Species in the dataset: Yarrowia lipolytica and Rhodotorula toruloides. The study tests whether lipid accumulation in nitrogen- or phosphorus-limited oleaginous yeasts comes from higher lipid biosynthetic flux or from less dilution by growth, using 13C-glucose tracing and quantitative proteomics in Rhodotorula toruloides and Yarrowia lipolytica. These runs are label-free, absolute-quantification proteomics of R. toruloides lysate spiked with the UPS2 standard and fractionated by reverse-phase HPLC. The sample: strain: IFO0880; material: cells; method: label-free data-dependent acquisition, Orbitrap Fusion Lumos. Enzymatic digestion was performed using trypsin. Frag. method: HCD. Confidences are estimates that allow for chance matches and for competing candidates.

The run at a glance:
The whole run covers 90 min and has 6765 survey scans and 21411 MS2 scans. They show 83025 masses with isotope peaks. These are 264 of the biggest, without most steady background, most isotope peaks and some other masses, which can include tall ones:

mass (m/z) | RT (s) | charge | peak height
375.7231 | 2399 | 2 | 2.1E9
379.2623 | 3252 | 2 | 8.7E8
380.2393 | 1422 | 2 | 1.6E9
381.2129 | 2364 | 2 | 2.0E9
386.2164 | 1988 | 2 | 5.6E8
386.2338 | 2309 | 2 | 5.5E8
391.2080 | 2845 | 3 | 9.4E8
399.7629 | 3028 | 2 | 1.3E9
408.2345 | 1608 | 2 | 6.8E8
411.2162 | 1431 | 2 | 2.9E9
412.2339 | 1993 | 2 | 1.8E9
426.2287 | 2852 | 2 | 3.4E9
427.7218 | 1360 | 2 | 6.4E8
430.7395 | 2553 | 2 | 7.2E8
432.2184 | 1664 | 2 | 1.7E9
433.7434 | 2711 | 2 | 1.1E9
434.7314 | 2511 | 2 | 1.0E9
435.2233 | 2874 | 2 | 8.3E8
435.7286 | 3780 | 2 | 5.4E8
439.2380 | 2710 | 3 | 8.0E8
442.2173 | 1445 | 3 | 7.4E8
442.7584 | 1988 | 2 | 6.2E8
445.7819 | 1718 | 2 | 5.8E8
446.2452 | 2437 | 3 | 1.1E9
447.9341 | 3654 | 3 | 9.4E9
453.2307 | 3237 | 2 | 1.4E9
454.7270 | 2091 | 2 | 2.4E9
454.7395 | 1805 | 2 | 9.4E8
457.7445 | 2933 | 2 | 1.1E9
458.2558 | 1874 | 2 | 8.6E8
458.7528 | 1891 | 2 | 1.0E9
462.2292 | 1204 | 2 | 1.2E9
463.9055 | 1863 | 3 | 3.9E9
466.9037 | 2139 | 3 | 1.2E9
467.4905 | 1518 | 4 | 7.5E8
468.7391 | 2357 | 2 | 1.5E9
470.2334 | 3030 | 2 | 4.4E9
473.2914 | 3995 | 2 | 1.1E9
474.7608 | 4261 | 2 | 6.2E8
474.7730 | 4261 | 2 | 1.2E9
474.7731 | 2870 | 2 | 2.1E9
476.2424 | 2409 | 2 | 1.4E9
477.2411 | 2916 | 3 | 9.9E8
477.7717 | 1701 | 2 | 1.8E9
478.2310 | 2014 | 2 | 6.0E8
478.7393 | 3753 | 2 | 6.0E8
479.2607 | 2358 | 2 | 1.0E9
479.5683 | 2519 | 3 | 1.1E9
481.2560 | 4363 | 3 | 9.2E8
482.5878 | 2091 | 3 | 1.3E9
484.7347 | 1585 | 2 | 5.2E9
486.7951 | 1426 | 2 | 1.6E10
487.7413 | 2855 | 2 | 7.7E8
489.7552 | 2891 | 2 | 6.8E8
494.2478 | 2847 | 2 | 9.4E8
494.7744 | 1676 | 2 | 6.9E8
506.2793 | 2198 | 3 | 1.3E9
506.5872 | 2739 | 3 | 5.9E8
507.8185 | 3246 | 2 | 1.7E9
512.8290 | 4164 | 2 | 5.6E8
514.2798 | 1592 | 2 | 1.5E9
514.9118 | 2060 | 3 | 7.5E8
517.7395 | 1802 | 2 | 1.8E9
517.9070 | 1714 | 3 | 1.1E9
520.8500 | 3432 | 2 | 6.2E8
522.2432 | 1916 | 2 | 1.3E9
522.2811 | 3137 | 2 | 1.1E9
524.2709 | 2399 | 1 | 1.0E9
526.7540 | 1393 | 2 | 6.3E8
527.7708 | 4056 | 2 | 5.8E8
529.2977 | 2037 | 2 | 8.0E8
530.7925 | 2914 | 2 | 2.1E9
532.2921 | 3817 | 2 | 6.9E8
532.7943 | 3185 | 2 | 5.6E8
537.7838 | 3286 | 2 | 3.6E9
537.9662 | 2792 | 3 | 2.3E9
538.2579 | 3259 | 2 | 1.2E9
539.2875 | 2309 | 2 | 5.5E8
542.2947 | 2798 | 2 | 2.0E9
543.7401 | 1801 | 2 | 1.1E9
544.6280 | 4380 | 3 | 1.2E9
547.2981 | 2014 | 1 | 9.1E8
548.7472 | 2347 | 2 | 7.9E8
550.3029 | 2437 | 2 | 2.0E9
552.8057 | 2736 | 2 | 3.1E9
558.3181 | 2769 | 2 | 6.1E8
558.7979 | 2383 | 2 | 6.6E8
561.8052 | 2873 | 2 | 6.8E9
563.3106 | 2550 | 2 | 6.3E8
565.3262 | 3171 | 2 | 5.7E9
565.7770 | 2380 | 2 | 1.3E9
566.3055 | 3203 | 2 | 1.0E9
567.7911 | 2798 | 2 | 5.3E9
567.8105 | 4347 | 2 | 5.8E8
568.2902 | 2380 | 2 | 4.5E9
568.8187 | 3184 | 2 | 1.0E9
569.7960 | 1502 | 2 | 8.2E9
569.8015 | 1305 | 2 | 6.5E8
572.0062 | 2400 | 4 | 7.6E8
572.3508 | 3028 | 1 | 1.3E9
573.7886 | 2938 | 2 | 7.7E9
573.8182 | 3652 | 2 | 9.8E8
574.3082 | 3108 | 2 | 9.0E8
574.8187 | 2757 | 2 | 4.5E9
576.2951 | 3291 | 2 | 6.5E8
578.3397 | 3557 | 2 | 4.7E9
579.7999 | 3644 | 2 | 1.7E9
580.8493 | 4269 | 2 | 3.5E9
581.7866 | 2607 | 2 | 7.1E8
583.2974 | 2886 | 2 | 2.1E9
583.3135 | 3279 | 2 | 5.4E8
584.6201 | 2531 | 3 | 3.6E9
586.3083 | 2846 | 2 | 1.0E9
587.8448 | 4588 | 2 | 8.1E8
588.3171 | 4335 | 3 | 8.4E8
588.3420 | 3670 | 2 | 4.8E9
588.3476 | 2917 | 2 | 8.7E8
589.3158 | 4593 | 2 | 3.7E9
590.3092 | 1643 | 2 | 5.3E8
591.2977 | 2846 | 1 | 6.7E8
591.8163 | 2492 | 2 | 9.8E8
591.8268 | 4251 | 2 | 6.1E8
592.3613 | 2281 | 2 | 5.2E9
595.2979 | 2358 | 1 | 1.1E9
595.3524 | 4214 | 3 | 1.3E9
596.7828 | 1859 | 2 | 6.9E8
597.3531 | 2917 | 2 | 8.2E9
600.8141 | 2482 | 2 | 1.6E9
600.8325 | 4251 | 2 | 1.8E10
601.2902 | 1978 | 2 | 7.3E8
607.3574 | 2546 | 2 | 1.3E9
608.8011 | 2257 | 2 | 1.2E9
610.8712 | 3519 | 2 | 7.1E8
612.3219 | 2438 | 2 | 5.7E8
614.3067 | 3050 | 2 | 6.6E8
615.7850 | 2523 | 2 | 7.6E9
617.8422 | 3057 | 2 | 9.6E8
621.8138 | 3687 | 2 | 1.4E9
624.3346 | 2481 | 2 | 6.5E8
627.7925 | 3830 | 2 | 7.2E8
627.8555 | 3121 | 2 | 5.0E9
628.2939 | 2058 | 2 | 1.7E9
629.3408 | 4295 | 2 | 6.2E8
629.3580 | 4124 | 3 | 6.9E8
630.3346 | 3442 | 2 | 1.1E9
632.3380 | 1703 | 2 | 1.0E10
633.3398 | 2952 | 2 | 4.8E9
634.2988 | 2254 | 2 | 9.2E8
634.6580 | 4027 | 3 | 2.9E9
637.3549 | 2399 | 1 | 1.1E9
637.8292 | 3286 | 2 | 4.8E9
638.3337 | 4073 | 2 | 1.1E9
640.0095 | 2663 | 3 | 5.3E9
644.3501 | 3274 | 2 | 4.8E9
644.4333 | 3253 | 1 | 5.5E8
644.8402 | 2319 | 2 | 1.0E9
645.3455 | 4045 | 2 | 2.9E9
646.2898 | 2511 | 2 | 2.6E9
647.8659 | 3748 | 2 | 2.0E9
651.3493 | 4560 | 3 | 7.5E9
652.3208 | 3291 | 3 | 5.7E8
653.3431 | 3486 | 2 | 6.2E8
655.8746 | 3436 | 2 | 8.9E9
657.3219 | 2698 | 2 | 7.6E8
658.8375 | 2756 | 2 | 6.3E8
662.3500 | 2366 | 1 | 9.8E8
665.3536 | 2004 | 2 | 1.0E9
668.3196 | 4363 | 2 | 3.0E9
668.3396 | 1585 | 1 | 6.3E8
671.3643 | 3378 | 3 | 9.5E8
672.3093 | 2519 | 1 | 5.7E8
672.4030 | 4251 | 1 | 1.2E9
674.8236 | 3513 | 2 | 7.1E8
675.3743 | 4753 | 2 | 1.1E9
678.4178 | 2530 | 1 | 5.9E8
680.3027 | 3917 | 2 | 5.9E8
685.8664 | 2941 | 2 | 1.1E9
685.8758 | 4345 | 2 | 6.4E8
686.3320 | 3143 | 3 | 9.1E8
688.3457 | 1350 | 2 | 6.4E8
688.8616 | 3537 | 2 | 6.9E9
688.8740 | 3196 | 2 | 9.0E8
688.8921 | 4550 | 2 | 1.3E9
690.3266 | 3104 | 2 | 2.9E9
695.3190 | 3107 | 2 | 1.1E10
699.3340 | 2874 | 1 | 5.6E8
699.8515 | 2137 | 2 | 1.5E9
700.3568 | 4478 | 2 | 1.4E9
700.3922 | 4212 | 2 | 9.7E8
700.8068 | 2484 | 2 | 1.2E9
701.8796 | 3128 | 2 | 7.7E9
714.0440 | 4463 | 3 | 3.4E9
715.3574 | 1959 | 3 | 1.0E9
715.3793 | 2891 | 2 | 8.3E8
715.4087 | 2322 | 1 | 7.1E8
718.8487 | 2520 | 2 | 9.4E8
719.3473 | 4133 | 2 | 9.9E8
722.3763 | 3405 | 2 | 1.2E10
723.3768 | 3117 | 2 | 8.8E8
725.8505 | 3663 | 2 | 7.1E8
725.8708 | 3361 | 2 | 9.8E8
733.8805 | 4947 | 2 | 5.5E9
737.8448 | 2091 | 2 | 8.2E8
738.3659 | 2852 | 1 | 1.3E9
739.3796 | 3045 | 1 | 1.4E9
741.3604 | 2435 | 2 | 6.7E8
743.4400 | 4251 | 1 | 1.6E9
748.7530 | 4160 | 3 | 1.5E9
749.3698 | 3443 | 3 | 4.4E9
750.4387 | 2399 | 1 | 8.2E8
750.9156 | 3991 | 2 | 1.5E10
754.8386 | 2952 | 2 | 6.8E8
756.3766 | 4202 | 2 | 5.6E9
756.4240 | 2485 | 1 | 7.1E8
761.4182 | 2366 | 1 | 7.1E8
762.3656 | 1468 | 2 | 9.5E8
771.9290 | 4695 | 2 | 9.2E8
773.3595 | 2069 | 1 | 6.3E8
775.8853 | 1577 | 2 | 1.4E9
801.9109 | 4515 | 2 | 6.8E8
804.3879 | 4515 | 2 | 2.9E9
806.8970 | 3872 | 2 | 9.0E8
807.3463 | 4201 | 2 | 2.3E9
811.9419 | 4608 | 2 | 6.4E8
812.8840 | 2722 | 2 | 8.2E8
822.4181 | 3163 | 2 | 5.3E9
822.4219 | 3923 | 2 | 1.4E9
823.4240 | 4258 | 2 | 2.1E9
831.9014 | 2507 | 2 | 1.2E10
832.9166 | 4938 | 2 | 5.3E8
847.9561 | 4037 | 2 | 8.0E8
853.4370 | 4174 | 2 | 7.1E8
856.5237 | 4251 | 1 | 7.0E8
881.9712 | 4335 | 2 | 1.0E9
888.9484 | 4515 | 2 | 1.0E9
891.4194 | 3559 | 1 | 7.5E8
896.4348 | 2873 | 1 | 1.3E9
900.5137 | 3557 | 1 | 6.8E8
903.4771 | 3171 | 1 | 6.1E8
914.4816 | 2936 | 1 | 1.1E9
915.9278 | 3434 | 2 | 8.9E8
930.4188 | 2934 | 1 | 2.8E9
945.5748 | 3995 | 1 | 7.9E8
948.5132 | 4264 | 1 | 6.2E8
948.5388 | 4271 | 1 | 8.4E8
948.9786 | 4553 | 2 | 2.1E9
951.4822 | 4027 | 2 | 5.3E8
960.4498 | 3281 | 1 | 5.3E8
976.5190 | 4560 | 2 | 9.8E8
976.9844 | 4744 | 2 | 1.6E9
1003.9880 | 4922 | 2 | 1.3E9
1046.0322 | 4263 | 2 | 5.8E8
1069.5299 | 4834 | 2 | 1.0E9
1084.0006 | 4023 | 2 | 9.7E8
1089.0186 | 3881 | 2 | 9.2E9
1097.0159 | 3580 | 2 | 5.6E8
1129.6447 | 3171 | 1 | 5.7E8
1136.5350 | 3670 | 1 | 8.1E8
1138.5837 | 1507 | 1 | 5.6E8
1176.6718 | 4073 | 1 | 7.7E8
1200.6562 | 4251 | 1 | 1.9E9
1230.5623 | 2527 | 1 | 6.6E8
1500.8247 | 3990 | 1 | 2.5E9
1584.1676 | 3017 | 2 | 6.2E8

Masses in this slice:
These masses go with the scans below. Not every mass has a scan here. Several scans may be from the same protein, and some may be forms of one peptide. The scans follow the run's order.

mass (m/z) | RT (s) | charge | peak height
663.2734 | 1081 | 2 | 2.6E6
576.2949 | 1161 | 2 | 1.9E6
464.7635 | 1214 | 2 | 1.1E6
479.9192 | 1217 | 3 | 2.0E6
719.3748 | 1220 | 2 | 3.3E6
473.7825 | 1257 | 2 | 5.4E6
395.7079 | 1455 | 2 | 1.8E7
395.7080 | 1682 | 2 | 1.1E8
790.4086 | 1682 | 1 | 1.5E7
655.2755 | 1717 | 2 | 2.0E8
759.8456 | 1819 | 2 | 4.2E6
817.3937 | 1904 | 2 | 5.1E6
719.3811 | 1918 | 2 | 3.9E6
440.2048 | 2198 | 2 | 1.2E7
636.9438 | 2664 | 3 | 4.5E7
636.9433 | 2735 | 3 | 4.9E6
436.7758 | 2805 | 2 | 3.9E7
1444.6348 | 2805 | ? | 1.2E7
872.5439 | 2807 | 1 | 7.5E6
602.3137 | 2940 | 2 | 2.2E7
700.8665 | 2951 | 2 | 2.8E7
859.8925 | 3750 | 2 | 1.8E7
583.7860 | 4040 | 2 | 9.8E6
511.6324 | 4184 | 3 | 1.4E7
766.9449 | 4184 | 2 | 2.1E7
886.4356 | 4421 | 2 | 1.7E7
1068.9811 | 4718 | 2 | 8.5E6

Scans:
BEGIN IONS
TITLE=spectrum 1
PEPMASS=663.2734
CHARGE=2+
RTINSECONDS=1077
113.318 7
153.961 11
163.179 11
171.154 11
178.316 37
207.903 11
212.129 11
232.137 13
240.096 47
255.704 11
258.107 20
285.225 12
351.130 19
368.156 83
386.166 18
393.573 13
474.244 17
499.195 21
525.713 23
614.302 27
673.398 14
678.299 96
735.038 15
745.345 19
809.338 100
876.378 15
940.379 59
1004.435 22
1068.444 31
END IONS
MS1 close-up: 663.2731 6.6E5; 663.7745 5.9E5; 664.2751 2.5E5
Ion assignments: 232.137: y2, 474.244: y4, 678.299: y6, 809.338: y7, 940.379: y8, 1068.444: y9, 258.107: b2, 386.166: b3, 614.302: y6-CH4SO, 745.345: y7-CH4SO, 876.378: y8-CH4SO, 1004.435: y9-CH4SO, 240.096: b2-H2O, 368.156: b3-H2O, 499.195: b4-H2O
Candidate: EQQMMGM(ox)NQGR 0.99
Source protein: BY PROTMAP: gi|630343015|ref|XP_007860808.1| ANTH-domain-containing protein [Gloeophyllum trabeum ATCC 11539] gi|521730305|gb|EPQ60388.1| ANTH-domain-containing protein [Gloeophyllum trabeum ATCC 1... (FGENESH: predicted gene_5.306, A0A0K3CEC7)

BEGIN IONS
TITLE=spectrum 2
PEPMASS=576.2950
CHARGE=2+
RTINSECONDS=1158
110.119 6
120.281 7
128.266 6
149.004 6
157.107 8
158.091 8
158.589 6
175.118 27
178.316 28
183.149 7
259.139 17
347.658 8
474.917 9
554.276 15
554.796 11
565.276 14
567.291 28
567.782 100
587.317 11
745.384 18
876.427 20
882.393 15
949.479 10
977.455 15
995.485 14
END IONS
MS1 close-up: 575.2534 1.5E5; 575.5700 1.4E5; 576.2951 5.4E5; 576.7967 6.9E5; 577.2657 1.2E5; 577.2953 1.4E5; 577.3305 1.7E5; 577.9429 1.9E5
Ion assignments: 175.118: y1, 565.276: y5, 347.658: y6++, 882.393: y8, 995.485: y9, 587.317: b5, 745.384: b7, 876.427: b8, 977.455: b9, 157.107: y1-H2O, 158.091: y1-NH3, 259.139: y2-NH3, 949.479: a9, 567.291: precursor-H2O++, 567.782: precursor-NH3++
Candidate: RISTESAMTR 0.99
Source protein: FGENESH: predicted gene_9.247 protein (FGENESH: predicted gene_9.247, A0A0K3CKQ9)

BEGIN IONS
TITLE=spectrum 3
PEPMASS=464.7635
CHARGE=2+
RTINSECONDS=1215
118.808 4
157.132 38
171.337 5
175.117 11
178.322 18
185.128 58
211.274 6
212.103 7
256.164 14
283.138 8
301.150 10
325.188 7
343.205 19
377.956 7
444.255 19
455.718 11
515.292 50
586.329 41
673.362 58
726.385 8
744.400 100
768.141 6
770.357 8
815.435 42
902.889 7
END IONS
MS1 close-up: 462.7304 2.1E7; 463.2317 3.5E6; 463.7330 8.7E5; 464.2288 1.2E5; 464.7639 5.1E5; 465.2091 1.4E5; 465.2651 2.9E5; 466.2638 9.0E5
Ion assignments: 175.117: y1, 343.205: y3, 444.255: y4, 515.292: y5, 673.362: y7, 744.400: y8, 815.435: y9, 185.128: b2, 256.164: b3, 726.385: y8-H2O, 325.188: b4-H2O, 157.132: a2, 301.150: int AASA
Candidate: IAASAATPAR 0.99
Source protein: separase (AAT19DRAFT_12174, A0A2T0AFF9)

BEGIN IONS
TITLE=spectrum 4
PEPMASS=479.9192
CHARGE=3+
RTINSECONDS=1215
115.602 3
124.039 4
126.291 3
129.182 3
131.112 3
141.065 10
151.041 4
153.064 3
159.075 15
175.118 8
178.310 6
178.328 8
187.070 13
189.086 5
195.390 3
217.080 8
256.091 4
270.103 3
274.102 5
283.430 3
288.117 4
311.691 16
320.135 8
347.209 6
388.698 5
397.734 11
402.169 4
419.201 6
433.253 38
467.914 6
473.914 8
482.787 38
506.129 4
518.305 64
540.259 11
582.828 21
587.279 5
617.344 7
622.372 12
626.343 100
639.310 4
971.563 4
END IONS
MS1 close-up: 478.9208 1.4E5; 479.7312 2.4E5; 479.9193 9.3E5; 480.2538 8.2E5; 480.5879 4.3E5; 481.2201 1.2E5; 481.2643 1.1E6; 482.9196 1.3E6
Ion assignments: 175.118: y1, 622.372: y5, 311.691: y5++, 347.209: y6++, 397.734: y7++, 433.253: y8++, 482.787: y9++, 518.305: y10++, 582.828: y11++, 626.343: y12++, 187.070: b2, 274.102: b3, 256.091: b3-H2O, 159.075: a2, 473.914: precursor-H2O+++, 189.086: int ES-CO, 217.080: int ES, 288.117: int SEA
Candidate: GESEAVATAPPPRR 0.99
Source protein: Ubiquitin carboxyl-terminal hydrolase (FGENESH: predicted gene_4.117, A0A0K3CD58)

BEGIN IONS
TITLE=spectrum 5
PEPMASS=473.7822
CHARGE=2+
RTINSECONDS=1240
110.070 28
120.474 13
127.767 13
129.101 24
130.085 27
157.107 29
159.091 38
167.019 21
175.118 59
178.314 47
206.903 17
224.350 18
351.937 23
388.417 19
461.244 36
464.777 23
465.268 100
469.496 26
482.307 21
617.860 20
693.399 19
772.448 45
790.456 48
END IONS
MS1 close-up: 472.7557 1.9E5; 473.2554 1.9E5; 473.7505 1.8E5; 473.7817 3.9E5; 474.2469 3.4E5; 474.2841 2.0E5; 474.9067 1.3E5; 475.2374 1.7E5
Ion assignments: 175.118: y1, 482.307: y4, 693.399: y6, 790.456: y7, 772.448: b7, 157.107: y1-H2O, 464.777: precursor-H2O++, 465.268: precursor-NH3++
Candidate: RPPNPPLR 0.85
Source protein: peptidylprolyl isomerase (AAT19DRAFT_15952, A0A2T0A5A3)

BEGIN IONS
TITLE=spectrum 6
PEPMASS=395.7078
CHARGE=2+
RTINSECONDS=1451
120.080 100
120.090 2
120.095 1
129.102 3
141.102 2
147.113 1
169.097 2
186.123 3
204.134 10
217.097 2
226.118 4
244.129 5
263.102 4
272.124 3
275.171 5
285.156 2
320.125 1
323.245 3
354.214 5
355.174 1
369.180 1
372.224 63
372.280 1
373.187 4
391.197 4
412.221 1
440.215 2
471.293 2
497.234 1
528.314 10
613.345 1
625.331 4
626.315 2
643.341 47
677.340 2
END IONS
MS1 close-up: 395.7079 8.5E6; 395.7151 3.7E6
Ion assignments: 147.113: y1, 204.134: y2, 275.171: y3, 372.224: y4, 471.293: y5, 528.314: y6, 643.341: y7, 263.102: b2, 320.125: b3, 129.102: y1-H2O, 186.123: y2-H2O, 354.214: y4-H2O, 625.331: y7-H2O, 626.315: y7-NH3, 141.102: int PA-CO, 169.097: int PA, 226.118: int PAG, 272.124: int DGV, 120.080: immonium F
Candidate: FDGVPAGK 0.99
Source protein: asparagine--tRNA ligase (FGENESH: predicted gene_2.193, A0A0K3C8H1)

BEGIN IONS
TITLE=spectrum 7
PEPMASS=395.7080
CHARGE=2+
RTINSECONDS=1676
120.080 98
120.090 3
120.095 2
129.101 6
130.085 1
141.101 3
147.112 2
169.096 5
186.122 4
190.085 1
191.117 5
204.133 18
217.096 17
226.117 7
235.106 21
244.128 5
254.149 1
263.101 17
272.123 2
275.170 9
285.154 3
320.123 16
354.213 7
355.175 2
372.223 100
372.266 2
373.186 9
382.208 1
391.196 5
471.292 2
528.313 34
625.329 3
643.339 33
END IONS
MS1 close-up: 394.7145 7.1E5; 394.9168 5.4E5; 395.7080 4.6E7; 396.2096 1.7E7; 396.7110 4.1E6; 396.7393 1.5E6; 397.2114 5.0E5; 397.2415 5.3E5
The same precursor as scan 6, but 4 min later. Shared peaks include that scan's b3, y1, y2, y3, y4, y5, y6 and y7.
Ion assignments: 147.112: y1, 204.133: y2, 275.170: y3, 372.223: y4, 471.292: y5, 528.313: y6, 643.339: y7, 263.101: b2, 320.123: b3, 129.101: y1-H2O, 130.085: y1-NH3, 186.122: y2-H2O, 354.213: y4-H2O, 625.329: y7-H2O, 235.106: a2, 141.101: int PA-CO, 169.096: int PA, 226.117: int PAG, 254.149: int GVP, 272.123: int DGV, 120.080: immonium F
Candidate: FDGVPAGK 0.99
Source protein: asparagine--tRNA ligase (FGENESH: predicted gene_2.193, A0A0K3C8H1)

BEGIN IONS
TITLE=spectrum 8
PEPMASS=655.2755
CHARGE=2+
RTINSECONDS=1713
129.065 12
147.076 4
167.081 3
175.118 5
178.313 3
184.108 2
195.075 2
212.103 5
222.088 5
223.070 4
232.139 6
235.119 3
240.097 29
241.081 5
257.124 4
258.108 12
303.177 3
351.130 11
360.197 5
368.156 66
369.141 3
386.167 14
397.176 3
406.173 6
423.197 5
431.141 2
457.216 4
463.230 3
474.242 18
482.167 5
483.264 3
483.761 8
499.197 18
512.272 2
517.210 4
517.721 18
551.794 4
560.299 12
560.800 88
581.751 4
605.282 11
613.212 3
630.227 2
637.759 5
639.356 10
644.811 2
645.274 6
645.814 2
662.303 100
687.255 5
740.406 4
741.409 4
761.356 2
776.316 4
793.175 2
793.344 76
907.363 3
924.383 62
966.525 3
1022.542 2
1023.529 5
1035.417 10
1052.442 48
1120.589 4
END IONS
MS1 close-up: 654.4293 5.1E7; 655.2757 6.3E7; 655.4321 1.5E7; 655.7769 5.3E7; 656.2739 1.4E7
Relative to scan 1, the neutral mass is about 16.00 Da lighter. Shared peaks include scan 1's b2, b3, y2 and y4. Shifted by that mass: scan 1's y6 to 662.303, y7 to 793.344, y8 to 924.383, y9 to 1052.442.
Ion assignments: 175.118: y1, 232.139: y2, 360.197: y3, 474.242: y4, 605.282: y5, 662.303: y6, 793.344: y7, 397.176: y7++, 924.383: y8, 1052.442: y9, 258.108: b2, 386.167: b3, 517.210: b4, 457.216: y4-NH3, 645.274: y6-NH3, 776.316: y7-NH3, 907.363: y8-NH3, 1035.417: y9-NH3, 240.097: b2-H2O, 241.081: b2-NH3, 368.156: b3-H2O, 369.141: b3-NH3, 499.197: b4-H2O, 687.255: b6-H2O, 257.124: int QQ
Candidate: EQQMMGMNQGR 0.99
Source protein: BY PROTMAP: gi|630343015|ref|XP_007860808.1| ANTH-domain-containing protein [Gloeophyllum trabeum ATCC 11539] gi|521730305|gb|EPQ60388.1| ANTH-domain-containing protein [Gloeophyllum trabeum ATCC 1... (FGENESH: predicted gene_5.306, A0A0K3CEC7)

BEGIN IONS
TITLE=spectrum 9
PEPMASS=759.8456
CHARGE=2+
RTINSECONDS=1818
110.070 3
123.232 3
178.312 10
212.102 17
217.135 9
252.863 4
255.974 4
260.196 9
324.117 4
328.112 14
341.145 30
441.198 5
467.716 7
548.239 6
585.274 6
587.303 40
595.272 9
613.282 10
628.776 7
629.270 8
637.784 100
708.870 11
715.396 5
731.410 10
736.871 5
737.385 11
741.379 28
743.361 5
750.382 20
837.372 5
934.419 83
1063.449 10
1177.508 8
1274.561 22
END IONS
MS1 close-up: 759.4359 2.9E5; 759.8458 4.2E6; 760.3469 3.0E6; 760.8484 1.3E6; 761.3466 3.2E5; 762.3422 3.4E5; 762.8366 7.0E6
Ion assignments: 548.239: y5, 837.372: y8, 934.419: y9, 467.716: y9++, 1063.449: y10, 1177.508: y11, 1274.561: y12, 637.784: y12++, 585.274: b5, 628.776: y12-H2O++, 629.270: y12-NH3++, 217.135: a2, 212.102: int PN, 341.145: int PNE
Candidate: MLPNEPSTTGDNSR 0.90
Source protein: asparagine--tRNA ligase (FGENESH: predicted gene_2.193, A0A0K3C8H1)

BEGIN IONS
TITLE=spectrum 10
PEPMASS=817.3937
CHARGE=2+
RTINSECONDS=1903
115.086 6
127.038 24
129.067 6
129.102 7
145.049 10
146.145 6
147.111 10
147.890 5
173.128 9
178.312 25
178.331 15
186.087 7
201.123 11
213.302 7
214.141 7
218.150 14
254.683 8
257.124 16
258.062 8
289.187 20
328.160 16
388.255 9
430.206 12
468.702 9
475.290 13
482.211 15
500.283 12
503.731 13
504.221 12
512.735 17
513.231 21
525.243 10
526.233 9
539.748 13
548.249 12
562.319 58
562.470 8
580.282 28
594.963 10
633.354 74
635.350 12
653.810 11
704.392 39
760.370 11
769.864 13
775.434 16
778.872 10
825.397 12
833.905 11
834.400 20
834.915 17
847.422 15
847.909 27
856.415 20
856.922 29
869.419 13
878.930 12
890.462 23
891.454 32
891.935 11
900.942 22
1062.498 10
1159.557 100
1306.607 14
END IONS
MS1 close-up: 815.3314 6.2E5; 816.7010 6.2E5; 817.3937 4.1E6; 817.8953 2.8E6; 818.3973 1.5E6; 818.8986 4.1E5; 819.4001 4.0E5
Ion assignments: 147.111: y1, 500.283: y4, 1062.498: y10, 1159.557: y11, 580.282: y11++, 1306.607: y12, 653.810: y12++, 186.087: b2, 257.124: b3, 328.160: b4, 760.370: b8, 129.102: y1-H2O, 856.415: y8-H2O
Candidate: GQAAFPSTGETSPQQK 0.99
Source protein: Uncharacterized protein (FGENESH: predicted gene_5.404, A0A0K3CDK7)

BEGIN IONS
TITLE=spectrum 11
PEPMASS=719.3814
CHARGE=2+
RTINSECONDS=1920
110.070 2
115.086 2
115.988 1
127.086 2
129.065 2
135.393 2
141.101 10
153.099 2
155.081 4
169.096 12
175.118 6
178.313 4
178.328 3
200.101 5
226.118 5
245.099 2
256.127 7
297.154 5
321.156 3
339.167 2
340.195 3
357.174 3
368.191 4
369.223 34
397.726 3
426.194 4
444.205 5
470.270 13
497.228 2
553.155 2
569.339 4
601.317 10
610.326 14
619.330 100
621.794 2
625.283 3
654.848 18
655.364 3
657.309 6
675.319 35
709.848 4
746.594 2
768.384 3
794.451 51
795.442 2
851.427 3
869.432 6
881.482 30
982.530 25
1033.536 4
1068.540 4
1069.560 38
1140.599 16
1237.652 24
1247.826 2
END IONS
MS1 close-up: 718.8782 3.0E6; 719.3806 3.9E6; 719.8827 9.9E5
Ion assignments: 175.118: y1, 369.223: y3, 470.270: y4, 569.339: y5, 794.451: y7, 397.726: y7++, 881.482: y8, 982.530: y9, 1069.560: y10, 1140.599: y11, 1237.652: y12, 619.330: y12++, 654.848: y13++, 129.065: b2, 200.101: b3, 297.154: b4, 368.191: b5, 1068.540: b12, 610.326: y12-H2O++, 340.195: a5, 141.101: int AP-CO, 169.096: int AP, 226.118: int PQ, 256.127: int PAS, 357.174: int PAST, 444.205: int PASTS
Candidate: GAAPASTSPQVTPPR isolated at M+1 0.99
Source protein: separase (AAT19DRAFT_12174, A0A2T0AFF9)

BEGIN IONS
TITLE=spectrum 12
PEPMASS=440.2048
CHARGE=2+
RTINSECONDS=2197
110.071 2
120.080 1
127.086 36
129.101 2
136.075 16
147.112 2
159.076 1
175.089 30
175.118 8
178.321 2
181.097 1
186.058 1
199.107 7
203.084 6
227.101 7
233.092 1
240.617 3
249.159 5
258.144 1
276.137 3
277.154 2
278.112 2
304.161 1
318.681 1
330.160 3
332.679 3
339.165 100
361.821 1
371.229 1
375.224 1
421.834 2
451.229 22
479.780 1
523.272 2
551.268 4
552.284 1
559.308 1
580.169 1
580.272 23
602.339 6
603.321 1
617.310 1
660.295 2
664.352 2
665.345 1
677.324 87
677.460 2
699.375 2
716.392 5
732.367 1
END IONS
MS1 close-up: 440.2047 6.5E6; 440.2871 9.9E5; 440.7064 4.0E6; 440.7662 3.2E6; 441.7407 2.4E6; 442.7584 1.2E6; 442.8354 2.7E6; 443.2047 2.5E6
Ion assignments: 175.118: y1, 304.161: y2, 451.229: y3, 580.272: y4, 677.324: y5, 339.165: y5++, 203.084: b2, 660.295: y5-NH3, 330.160: y5-H2O++, 175.089: a2, 199.107: int PE-CO, 227.101: int PE, 120.080: immonium F
Candidate: AMPEFER 0.85
Source protein: asparagine--tRNA ligase (FGENESH: predicted gene_2.193, A0A0K3C8H1)

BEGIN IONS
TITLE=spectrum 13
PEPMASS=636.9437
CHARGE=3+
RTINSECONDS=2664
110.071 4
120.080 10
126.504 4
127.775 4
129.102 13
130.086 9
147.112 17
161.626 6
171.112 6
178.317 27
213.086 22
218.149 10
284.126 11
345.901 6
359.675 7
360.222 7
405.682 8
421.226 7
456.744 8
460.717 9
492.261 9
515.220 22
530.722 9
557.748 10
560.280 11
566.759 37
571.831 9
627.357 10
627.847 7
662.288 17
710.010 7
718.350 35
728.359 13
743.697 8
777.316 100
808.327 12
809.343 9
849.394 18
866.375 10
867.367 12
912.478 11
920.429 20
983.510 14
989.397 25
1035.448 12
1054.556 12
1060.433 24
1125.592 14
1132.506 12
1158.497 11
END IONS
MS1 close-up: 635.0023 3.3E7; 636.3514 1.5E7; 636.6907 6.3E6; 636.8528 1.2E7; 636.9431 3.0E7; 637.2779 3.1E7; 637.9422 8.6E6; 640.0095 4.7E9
Ion assignments: 147.112: y1, 560.280: y4, 718.350: y6, 359.675: y6++, 849.394: y7, 920.429: y8, 460.717: y8++, 1035.448: y9, 1132.506: y10, 566.759: y10++, 515.220: b4, 662.288: b5, 777.316: b6, 989.397: b8, 1060.433: b9, 530.722: b9++, 808.327: b14++, 129.102: y1-H2O, 130.086: y1-NH3, 557.748: y10-H2O++, 213.086: int DP, 284.126: int PDA, 110.071: immonium H, 120.080: immonium F
Candidate: RQDDFDPDAMSAHEFK 0.99
Source protein: BY PROTMAP: gi|630343015|ref|XP_007860808.1| ANTH-domain-containing protein [Gloeophyllum trabeum ATCC 11539] gi|521730305|gb|EPQ60388.1| ANTH-domain-containing protein [Gloeophyllum trabeum ATCC 1... (FGENESH: predicted gene_5.306, A0A0K3CEC7)
Probable second peptide in the scan: ERLEAELAAAAK (2+, m/z 636.35): 218.149: y2, 360.222: y4, 728.359: b6, 912.478: b8, 983.510: b9, 1054.556: b10, 1125.592: b11

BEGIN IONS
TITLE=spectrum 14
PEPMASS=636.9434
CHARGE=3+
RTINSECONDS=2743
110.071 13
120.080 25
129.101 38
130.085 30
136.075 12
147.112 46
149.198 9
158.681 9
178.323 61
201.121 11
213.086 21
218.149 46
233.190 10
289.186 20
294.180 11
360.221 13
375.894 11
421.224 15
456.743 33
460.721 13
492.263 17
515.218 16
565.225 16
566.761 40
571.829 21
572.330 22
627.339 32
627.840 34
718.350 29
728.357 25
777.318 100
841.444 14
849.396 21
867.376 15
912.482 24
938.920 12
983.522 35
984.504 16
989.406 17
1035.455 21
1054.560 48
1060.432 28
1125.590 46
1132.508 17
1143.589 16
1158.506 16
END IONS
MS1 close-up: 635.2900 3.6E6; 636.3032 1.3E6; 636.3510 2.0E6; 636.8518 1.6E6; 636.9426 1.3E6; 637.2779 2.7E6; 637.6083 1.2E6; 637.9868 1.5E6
Same precursor as scan 13. Shared peaks include that scan's b9, y1, y6, y7, y8++, y9, y10 and y10++.
Ion assignments: 147.112: y1, 294.180: y2, 718.350: y6, 849.396: y7, 460.721: y8++, 1035.455: y9, 1132.508: y10, 566.761: y10++, 515.218: b4, 777.318: b6, 989.406: b8, 1060.432: b9, 129.101: y1-H2O, 130.085: y1-NH3, 110.071: immonium H, 120.080: immonium F
Candidate: RQDDFDPDAMSAHEFK 0.99
Source protein: BY PROTMAP: gi|630343015|ref|XP_007860808.1| ANTH-domain-containing protein [Gloeophyllum trabeum ATCC 11539] gi|521730305|gb|EPQ60388.1| ANTH-domain-containing protein [Gloeophyllum trabeum ATCC 1... (FGENESH: predicted gene_5.306, A0A0K3CEC7)

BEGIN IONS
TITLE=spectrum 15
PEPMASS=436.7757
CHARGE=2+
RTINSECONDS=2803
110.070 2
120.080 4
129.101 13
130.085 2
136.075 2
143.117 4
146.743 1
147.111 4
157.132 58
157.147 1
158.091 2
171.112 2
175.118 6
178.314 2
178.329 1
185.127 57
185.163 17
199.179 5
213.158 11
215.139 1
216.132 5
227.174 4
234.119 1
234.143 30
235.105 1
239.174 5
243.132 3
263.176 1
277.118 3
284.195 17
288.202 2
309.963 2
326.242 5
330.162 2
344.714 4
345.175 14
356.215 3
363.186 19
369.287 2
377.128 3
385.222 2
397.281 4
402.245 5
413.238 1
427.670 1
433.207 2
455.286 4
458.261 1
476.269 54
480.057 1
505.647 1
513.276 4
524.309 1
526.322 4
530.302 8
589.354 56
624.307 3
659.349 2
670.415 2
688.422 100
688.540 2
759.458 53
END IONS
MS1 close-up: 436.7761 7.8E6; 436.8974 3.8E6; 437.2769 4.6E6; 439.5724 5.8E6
Ion assignments: 147.111: y1, 234.143: y2, 363.186: y3, 476.269: y4, 589.354: y5, 688.422: y6, 344.714: y6++, 759.458: y7, 185.127: b2, 284.195: b3, 397.281: b4, 129.101: y1-H2O, 130.085: y1-NH3, 216.132: y2-H2O, 345.175: y3-H2O, 458.261: y4-H2O, 670.415: y6-H2O, 157.132: a2, 369.287: a4, 143.117: int AV-CO, 171.112: int AV, 185.163: int VI-CO, 199.179: int II-CO, 213.158: int VI, 215.139: int IE-CO, 227.174: int II, 243.132: int IE, 326.242: int VII, 330.162: int IES, 356.215: int IIE, 455.286: int VIIE
Candidate: LAVIIESK 0.99
Source protein: Translation initiation factor 3 N-terminal domain-containing protein (AAT19DRAFT_16427, A0A2T0A3D3)

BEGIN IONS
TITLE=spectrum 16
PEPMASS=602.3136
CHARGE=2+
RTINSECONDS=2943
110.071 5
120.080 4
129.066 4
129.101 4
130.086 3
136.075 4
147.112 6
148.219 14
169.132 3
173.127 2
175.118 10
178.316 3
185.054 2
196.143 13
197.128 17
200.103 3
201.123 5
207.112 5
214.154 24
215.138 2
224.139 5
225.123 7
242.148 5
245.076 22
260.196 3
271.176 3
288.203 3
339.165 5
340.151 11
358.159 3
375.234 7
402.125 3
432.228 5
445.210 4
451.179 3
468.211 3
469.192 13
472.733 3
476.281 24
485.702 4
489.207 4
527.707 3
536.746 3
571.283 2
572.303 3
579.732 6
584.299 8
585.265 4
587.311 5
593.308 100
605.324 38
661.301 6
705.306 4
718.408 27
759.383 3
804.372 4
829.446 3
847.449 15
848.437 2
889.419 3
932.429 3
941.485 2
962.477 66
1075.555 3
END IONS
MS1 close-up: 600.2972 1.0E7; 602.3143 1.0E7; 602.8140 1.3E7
Ion assignments: 175.118: y1, 288.203: y2, 375.234: y3, 476.281: y4, 605.324: y5, 718.408: y6, 847.449: y7, 962.477: y8, 1075.555: y9, 242.148: b2, 271.176: y2-NH3, 587.311: y5-H2O, 829.446: y7-H2O, 472.733: y8-H2O++, 224.139: b2-H2O, 225.123: b2-NH3, 339.165: b3-H2O, 340.151: b3-NH3, 468.211: b4-H2O, 469.192: b4-NH3, 214.154: a2, 593.308: precursor-H2O++, 173.127: int SL-CO, 201.123: int SL, 245.076: int DE, 358.159: int IDE
Candidate: QIDELETSLR 0.99
Source protein: BY PROTMAP: gi|630343015|ref|XP_007860808.1| ANTH-domain-containing protein [Gloeophyllum trabeum ATCC 11539] gi|521730305|gb|EPQ60388.1| ANTH-domain-containing protein [Gloeophyllum trabeum ATCC 1... (FGENESH: predicted gene_5.306, A0A0K3CEC7)

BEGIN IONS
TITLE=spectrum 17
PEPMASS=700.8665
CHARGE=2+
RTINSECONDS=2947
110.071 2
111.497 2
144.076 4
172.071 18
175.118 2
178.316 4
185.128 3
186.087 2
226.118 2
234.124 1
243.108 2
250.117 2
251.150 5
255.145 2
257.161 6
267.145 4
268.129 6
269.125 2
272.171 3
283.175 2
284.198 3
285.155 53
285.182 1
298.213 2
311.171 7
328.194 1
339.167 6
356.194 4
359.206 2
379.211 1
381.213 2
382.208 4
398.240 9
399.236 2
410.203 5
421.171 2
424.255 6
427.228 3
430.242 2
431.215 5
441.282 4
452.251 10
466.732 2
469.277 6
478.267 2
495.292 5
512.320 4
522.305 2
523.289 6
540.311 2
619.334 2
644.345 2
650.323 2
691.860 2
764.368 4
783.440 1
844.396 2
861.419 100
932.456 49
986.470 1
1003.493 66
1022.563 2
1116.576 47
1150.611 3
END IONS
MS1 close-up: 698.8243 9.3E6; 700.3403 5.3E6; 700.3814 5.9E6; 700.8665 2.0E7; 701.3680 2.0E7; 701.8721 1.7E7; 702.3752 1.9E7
Ion assignments: 175.118: y1, 272.171: y2, 359.206: y3, 430.242: y4, 650.323: y6, 764.368: y7, 861.419: y8, 431.215: y8++, 932.456: y9, 466.732: y9++, 1003.493: y10, 1116.576: y11, 172.071: b2, 285.155: b3, 398.240: b4, 469.277: b5, 540.311: b6, 255.145: y2-NH3, 844.396: y8-NH3, 986.470: y10-NH3, 267.145: b3-H2O, 268.129: b3-NH3, 381.213: b4-NH3, 452.251: b5-NH3, 522.305: b6-H2O, 523.289: b6-NH3, 144.076: a2, 257.161: a3, 441.282: a5, 512.320: a6, 691.860: precursor-H2O++, 185.128: int LA, 269.125: int PNG, 284.198: int GLL, 298.213: int LLA
Candidate: NGLLAAPNGYASPR 0.99
Source protein: Uncharacterized protein (FGENESH: predicted gene_5.404, A0A0K3CDK7)

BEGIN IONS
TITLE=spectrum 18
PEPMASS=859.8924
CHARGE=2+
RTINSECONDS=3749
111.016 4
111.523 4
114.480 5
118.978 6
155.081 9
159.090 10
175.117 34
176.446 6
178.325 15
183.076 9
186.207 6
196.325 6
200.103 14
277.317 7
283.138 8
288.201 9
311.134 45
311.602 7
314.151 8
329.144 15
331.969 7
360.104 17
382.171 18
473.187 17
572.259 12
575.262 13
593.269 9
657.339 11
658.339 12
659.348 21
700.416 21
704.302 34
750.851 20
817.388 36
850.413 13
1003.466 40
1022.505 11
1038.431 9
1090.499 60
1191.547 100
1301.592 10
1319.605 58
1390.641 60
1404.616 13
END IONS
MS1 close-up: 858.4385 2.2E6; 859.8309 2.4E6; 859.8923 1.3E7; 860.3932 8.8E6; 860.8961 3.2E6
Ion assignments: 175.117: y1, 575.262: y4, 704.302: y5, 817.388: y6, 1003.466: y7, 1090.499: y8, 1191.547: y9, 1319.605: y10, 1390.641: y11, 329.144: b3, 1301.592: y10-H2O, 750.851: y12-H2O++, 183.076: b2-H2O, 311.134: b3-H2O, 382.171: b4-H2O, 200.103: int AQ, 159.090: immonium W
Candidate: EAQAQTSWLETC(nem)AR 0.99
Source protein: BY PROTMAP: gi|630343015|ref|XP_007860808.1| ANTH-domain-containing protein [Gloeophyllum trabeum ATCC 11539] gi|521730305|gb|EPQ60388.1| ANTH-domain-containing protein [Gloeophyllum trabeum ATCC 1... (FGENESH: predicted gene_5.306, A0A0K3CEC7)

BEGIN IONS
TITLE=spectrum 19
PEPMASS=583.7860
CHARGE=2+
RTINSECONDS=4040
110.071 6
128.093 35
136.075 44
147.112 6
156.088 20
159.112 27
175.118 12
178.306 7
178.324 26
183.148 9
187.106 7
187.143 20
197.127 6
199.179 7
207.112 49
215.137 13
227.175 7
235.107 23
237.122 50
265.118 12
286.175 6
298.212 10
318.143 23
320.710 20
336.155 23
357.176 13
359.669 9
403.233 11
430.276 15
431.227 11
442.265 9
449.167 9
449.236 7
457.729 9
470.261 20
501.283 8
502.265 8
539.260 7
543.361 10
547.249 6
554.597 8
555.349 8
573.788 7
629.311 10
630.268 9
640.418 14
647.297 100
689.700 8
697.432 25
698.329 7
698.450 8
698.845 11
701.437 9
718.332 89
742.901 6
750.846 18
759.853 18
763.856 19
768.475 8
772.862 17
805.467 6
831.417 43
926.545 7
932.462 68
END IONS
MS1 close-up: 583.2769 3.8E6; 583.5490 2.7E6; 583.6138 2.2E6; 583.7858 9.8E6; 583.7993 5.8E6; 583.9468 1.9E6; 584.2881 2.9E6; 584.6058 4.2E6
Ion assignments: 175.118: y1, 647.297: y4, 718.332: y5, 359.669: y5++, 831.417: y6, 932.462: y7, 235.107: b2, 336.155: b3, 449.236: b4, 630.268: y4-NH3, 457.729: y7-H2O++, 539.260: y8-H2O++, 318.143: b3-H2O, 431.227: b4-H2O, 502.265: b5-H2O, 207.112: a2, 187.143: int TL-CO, 197.127: int TL-H2O, 215.137: int TL, 237.122: int YT-CO, 265.118: int YT, 286.175: int TLA, 136.075: immonium Y
Candidate: AYTLAPC(nem)FR 0.99
Source protein: asparagine--tRNA ligase (FGENESH: predicted gene_2.193, A0A0K3C8H1)

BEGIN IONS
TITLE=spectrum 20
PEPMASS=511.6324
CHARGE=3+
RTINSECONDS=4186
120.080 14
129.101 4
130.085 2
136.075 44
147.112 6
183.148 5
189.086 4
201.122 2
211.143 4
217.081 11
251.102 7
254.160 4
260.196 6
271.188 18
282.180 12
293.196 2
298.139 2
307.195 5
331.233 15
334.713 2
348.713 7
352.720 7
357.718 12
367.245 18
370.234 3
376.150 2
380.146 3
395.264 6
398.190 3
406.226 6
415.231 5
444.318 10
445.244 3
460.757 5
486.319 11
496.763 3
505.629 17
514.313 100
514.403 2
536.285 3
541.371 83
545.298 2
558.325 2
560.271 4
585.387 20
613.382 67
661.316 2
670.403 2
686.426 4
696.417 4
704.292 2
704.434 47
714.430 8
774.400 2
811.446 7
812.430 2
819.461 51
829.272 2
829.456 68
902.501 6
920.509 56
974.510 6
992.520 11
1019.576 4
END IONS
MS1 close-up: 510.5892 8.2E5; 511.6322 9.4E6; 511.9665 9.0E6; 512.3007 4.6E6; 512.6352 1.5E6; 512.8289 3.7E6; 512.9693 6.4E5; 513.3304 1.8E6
Ion assignments: 147.112: y1, 260.196: y2, 331.233: y3, 444.318: y4, 541.371: y5, 271.188: y5++, 704.434: y6, 352.720: y6++, 819.461: y7, 920.509: y8, 460.757: y8++, 1019.576: y9, 254.160: b2, 367.245: b3, 514.313: b4, 613.382: b5, 307.195: b5++, 714.430: b6, 357.718: b6++, 829.456: b7, 415.231: b7++, 992.520: b8, 496.763: b8++, 129.101: y1-H2O, 130.085: y1-NH3, 902.501: y8-H2O, 696.417: b6-H2O, 348.713: b6-H2O++, 811.446: b7-H2O, 812.430: b7-NH3, 406.226: b7-H2O++, 974.510: b8-H2O, 536.285: b9-H2O++, 486.319: a4, 585.387: a5, 505.629: precursor-H2O+++, 183.148: int PL-CO, 189.086: int TD-CO, 201.122: int VT, 211.143: int PL, 217.081: int TD, 282.180: int PIA, 376.150: int DYP, 380.146: int TDY, 395.264: int PIAL, 445.244: int YPIA, 558.325: int PLFVT, 120.080: immonium F, 136.075: immonium Y
Candidate: RPLFVTDYPIALK 0.99
Source protein: asparagine--tRNA ligase (FGENESH: predicted gene_2.193, A0A0K3C8H1)

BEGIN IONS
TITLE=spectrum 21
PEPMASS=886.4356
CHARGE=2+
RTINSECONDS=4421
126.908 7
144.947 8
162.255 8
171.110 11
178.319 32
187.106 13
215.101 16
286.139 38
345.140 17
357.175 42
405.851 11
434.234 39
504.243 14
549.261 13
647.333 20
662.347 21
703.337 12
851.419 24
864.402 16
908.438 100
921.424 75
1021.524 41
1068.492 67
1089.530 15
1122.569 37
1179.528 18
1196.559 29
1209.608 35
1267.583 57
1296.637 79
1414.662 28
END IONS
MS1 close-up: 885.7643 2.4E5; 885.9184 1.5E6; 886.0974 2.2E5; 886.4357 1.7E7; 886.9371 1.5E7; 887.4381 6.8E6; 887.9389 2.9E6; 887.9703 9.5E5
Ion assignments: 647.333: y7, 851.419: y9, 908.438: y10, 1021.524: y11, 1122.569: y12, 1209.608: y13, 1296.637: y14, 345.140: b4-H2O
Candidate: STSSLSSTLGGFGGLGGMR 0.90
Source protein: Uncharacterized protein (FGENESH: predicted gene_5.404, A0A0K3CDK7)

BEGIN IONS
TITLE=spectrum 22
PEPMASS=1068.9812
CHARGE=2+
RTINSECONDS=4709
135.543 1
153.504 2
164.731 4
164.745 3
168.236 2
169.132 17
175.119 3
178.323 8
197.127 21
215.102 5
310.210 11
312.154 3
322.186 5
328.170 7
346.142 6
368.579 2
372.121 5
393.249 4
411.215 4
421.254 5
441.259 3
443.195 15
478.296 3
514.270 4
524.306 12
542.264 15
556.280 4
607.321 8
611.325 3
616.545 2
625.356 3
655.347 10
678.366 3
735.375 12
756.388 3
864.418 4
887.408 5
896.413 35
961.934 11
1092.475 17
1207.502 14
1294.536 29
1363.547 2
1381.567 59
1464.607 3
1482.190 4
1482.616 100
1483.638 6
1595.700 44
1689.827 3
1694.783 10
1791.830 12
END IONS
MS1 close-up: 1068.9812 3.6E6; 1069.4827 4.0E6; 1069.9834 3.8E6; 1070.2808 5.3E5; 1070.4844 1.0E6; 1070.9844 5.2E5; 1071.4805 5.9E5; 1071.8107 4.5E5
Ion assignments: 175.119: y1, 322.186: y2, 421.254: y3, 607.321: y5, 735.375: y7, 864.418: y8, 1092.475: y9, 1207.502: y10, 1294.536: y11, 1381.567: y12, 1482.616: y13, 1595.700: y14, 1791.830: y16, 896.413: y16++, 961.934: y17++, 215.102: b2, 346.142: b3, 443.195: b4, 542.264: b5, 655.347: b6, 756.388: b7, 1363.547: y12-H2O, 1464.607: y13-H2O, 887.408: y16-H2O++, 514.270: a5, 169.132: int PV-CO, 197.127: int PV, 310.210: int PVI, 328.170: int MPV
Candidate: VDMPVITSSDC(nem)EGAGEVFR 0.99
Source protein: asparagine--tRNA ligase (FGENESH: predicted gene_2.193, A0A0K3C8H1)

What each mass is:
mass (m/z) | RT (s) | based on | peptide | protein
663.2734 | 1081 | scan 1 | EQQMMGM(ox)NQGR | BY PROTMAP: gi|630343015|ref|XP_007860808.1| ANTH-domain-containing protein [Gloeophyllum trabeum ATCC 11539] gi|521730305|gb|EPQ60388.1| ANTH-domain-containing protein [Gloeophyllum trabeum ATCC 1... (A0A0K3CEC7)
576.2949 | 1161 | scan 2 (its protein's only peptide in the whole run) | RISTESAMTR | FGENESH: predicted gene_9.247 protein (A0A0K3CKQ9) (rests on one peptide)
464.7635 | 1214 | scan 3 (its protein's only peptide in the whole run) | IAASAATPAR | separase (A0A2T0AFF9) (rests on one peptide)
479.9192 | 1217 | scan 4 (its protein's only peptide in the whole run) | GESEAVATAPPPRR | Ubiquitin carboxyl-terminal hydrolase (A0A0K3CD58) (rests on one peptide)
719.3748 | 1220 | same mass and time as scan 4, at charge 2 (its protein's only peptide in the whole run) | GESEAVATAPPPRR | Ubiquitin carboxyl-terminal hydrolase (A0A0K3CD58) (rests on one peptide)
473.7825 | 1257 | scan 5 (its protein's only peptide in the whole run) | RPPNPPLR | peptidylprolyl isomerase (A0A2T0A5A3) (rests on one peptide)
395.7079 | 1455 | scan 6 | FDGVPAGK | asparagine--tRNA ligase (A0A0K3C8H1)
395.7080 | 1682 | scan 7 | FDGVPAGK | asparagine--tRNA ligase (A0A0K3C8H1)
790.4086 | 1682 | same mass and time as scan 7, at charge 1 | FDGVPAGK | asparagine--tRNA ligase (A0A0K3C8H1)
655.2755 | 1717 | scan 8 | EQQMMGMNQGR | BY PROTMAP: gi|630343015|ref|XP_007860808.1| ANTH-domain-containing protein [Gloeophyllum trabeum ATCC 11539] gi|521730305|gb|EPQ60388.1| ANTH-domain-containing protein [Gloeophyllum trabeum ATCC 1... (A0A0K3CEC7)
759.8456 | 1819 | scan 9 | MLPNEPSTTGDNSR | asparagine--tRNA ligase (A0A0K3C8H1)
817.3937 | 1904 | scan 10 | GQAAFPSTGETSPQQK | Uncharacterized protein (A0A0K3CDK7)
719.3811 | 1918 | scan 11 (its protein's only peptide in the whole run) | GAAPASTSPQVTPPR isolated at M+1 | separase (A0A2T0AFF9) (rests on one peptide)
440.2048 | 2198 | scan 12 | AMPEFER | asparagine--tRNA ligase (A0A0K3C8H1)
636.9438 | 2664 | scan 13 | RQDDFDPDAMSAHEFK | BY PROTMAP: gi|630343015|ref|XP_007860808.1| ANTH-domain-containing protein [Gloeophyllum trabeum ATCC 11539] gi|521730305|gb|EPQ60388.1| ANTH-domain-containing protein [Gloeophyllum trabeum ATCC 1... (A0A0K3CEC7)
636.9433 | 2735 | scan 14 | RQDDFDPDAMSAHEFK | BY PROTMAP: gi|630343015|ref|XP_007860808.1| ANTH-domain-containing protein [Gloeophyllum trabeum ATCC 11539] gi|521730305|gb|EPQ60388.1| ANTH-domain-containing protein [Gloeophyllum trabeum ATCC 1... (A0A0K3CEC7)
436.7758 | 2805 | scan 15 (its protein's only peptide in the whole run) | LAVIIESK | Translation initiation factor 3 N-terminal domain-containing protein (A0A2T0A3D3) (rests on one peptide)
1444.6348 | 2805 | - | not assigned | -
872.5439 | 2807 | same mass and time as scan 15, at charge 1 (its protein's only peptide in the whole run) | LAVIIESK | Translation initiation factor 3 N-terminal domain-containing protein (A0A2T0A3D3) (rests on one peptide)
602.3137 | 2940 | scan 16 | QIDELETSLR | BY PROTMAP: gi|630343015|ref|XP_007860808.1| ANTH-domain-containing protein [Gloeophyllum trabeum ATCC 11539] gi|521730305|gb|EPQ60388.1| ANTH-domain-containing protein [Gloeophyllum trabeum ATCC 1... (A0A0K3CEC7)
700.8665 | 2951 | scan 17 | NGLLAAPNGYASPR | Uncharacterized protein (A0A0K3CDK7)
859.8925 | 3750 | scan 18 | EAQAQTSWLETC(nem)AR | BY PROTMAP: gi|630343015|ref|XP_007860808.1| ANTH-domain-containing protein [Gloeophyllum trabeum ATCC 11539] gi|521730305|gb|EPQ60388.1| ANTH-domain-containing protein [Gloeophyllum trabeum ATCC 1... (A0A0K3CEC7)
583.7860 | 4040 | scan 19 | AYTLAPC(nem)FR | asparagine--tRNA ligase (A0A0K3C8H1)
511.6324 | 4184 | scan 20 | RPLFVTDYPIALK | asparagine--tRNA ligase (A0A0K3C8H1)
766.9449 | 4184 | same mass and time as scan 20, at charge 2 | RPLFVTDYPIALK | asparagine--tRNA ligase (A0A0K3C8H1)
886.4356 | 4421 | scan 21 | STSSLSSTLGGFGGLGGMR | Uncharacterized protein (A0A0K3CDK7)
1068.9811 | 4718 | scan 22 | VDMPVITSSDC(nem)EGAGEVFR | asparagine--tRNA ligase (A0A0K3C8H1)

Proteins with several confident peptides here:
- Scans 1, 8, 13, 14, 16 and 18: 4 peptides of BY PROTMAP: gi|630343015|ref|XP_007860808.1| ANTH-domain-containing protein [Gloeophyllum trabeum ATCC 11539] gi|521730305|gb|EPQ60388.1| ANTH-domain-containing protein [Gloeophyllum trabeum ATCC 1... (FGENESH: predicted gene_5.306, A0A0K3CEC7). These scans cover residues 113-126, 388-398, 578-587 and 1022-1037 of its 1073 residues.
- Scans 3 and 11: 2 peptides of separase (AAT19DRAFT_12174, A0A2T0AFF9). These scans cover residues 1047-1056 and 1065-1079 of its 2226 residues.
- Scans 6, 7, 9, 12, 19, 20 and 22: 6 peptides of asparagine--tRNA ligase (FGENESH: predicted gene_2.193, A0A0K3C8H1). These scans cover residues 189-207, 263-271, 322-328, 398-410, 414-427 and 619-626 of its 1058 residues.
- Scans 10, 17 and 21: 3 peptides of Uncharacterized protein (FGENESH: predicted gene_5.404, A0A0K3CDK7). These scans cover residues 359-372, 453-471 and 1008-1023 of its 1115 residues.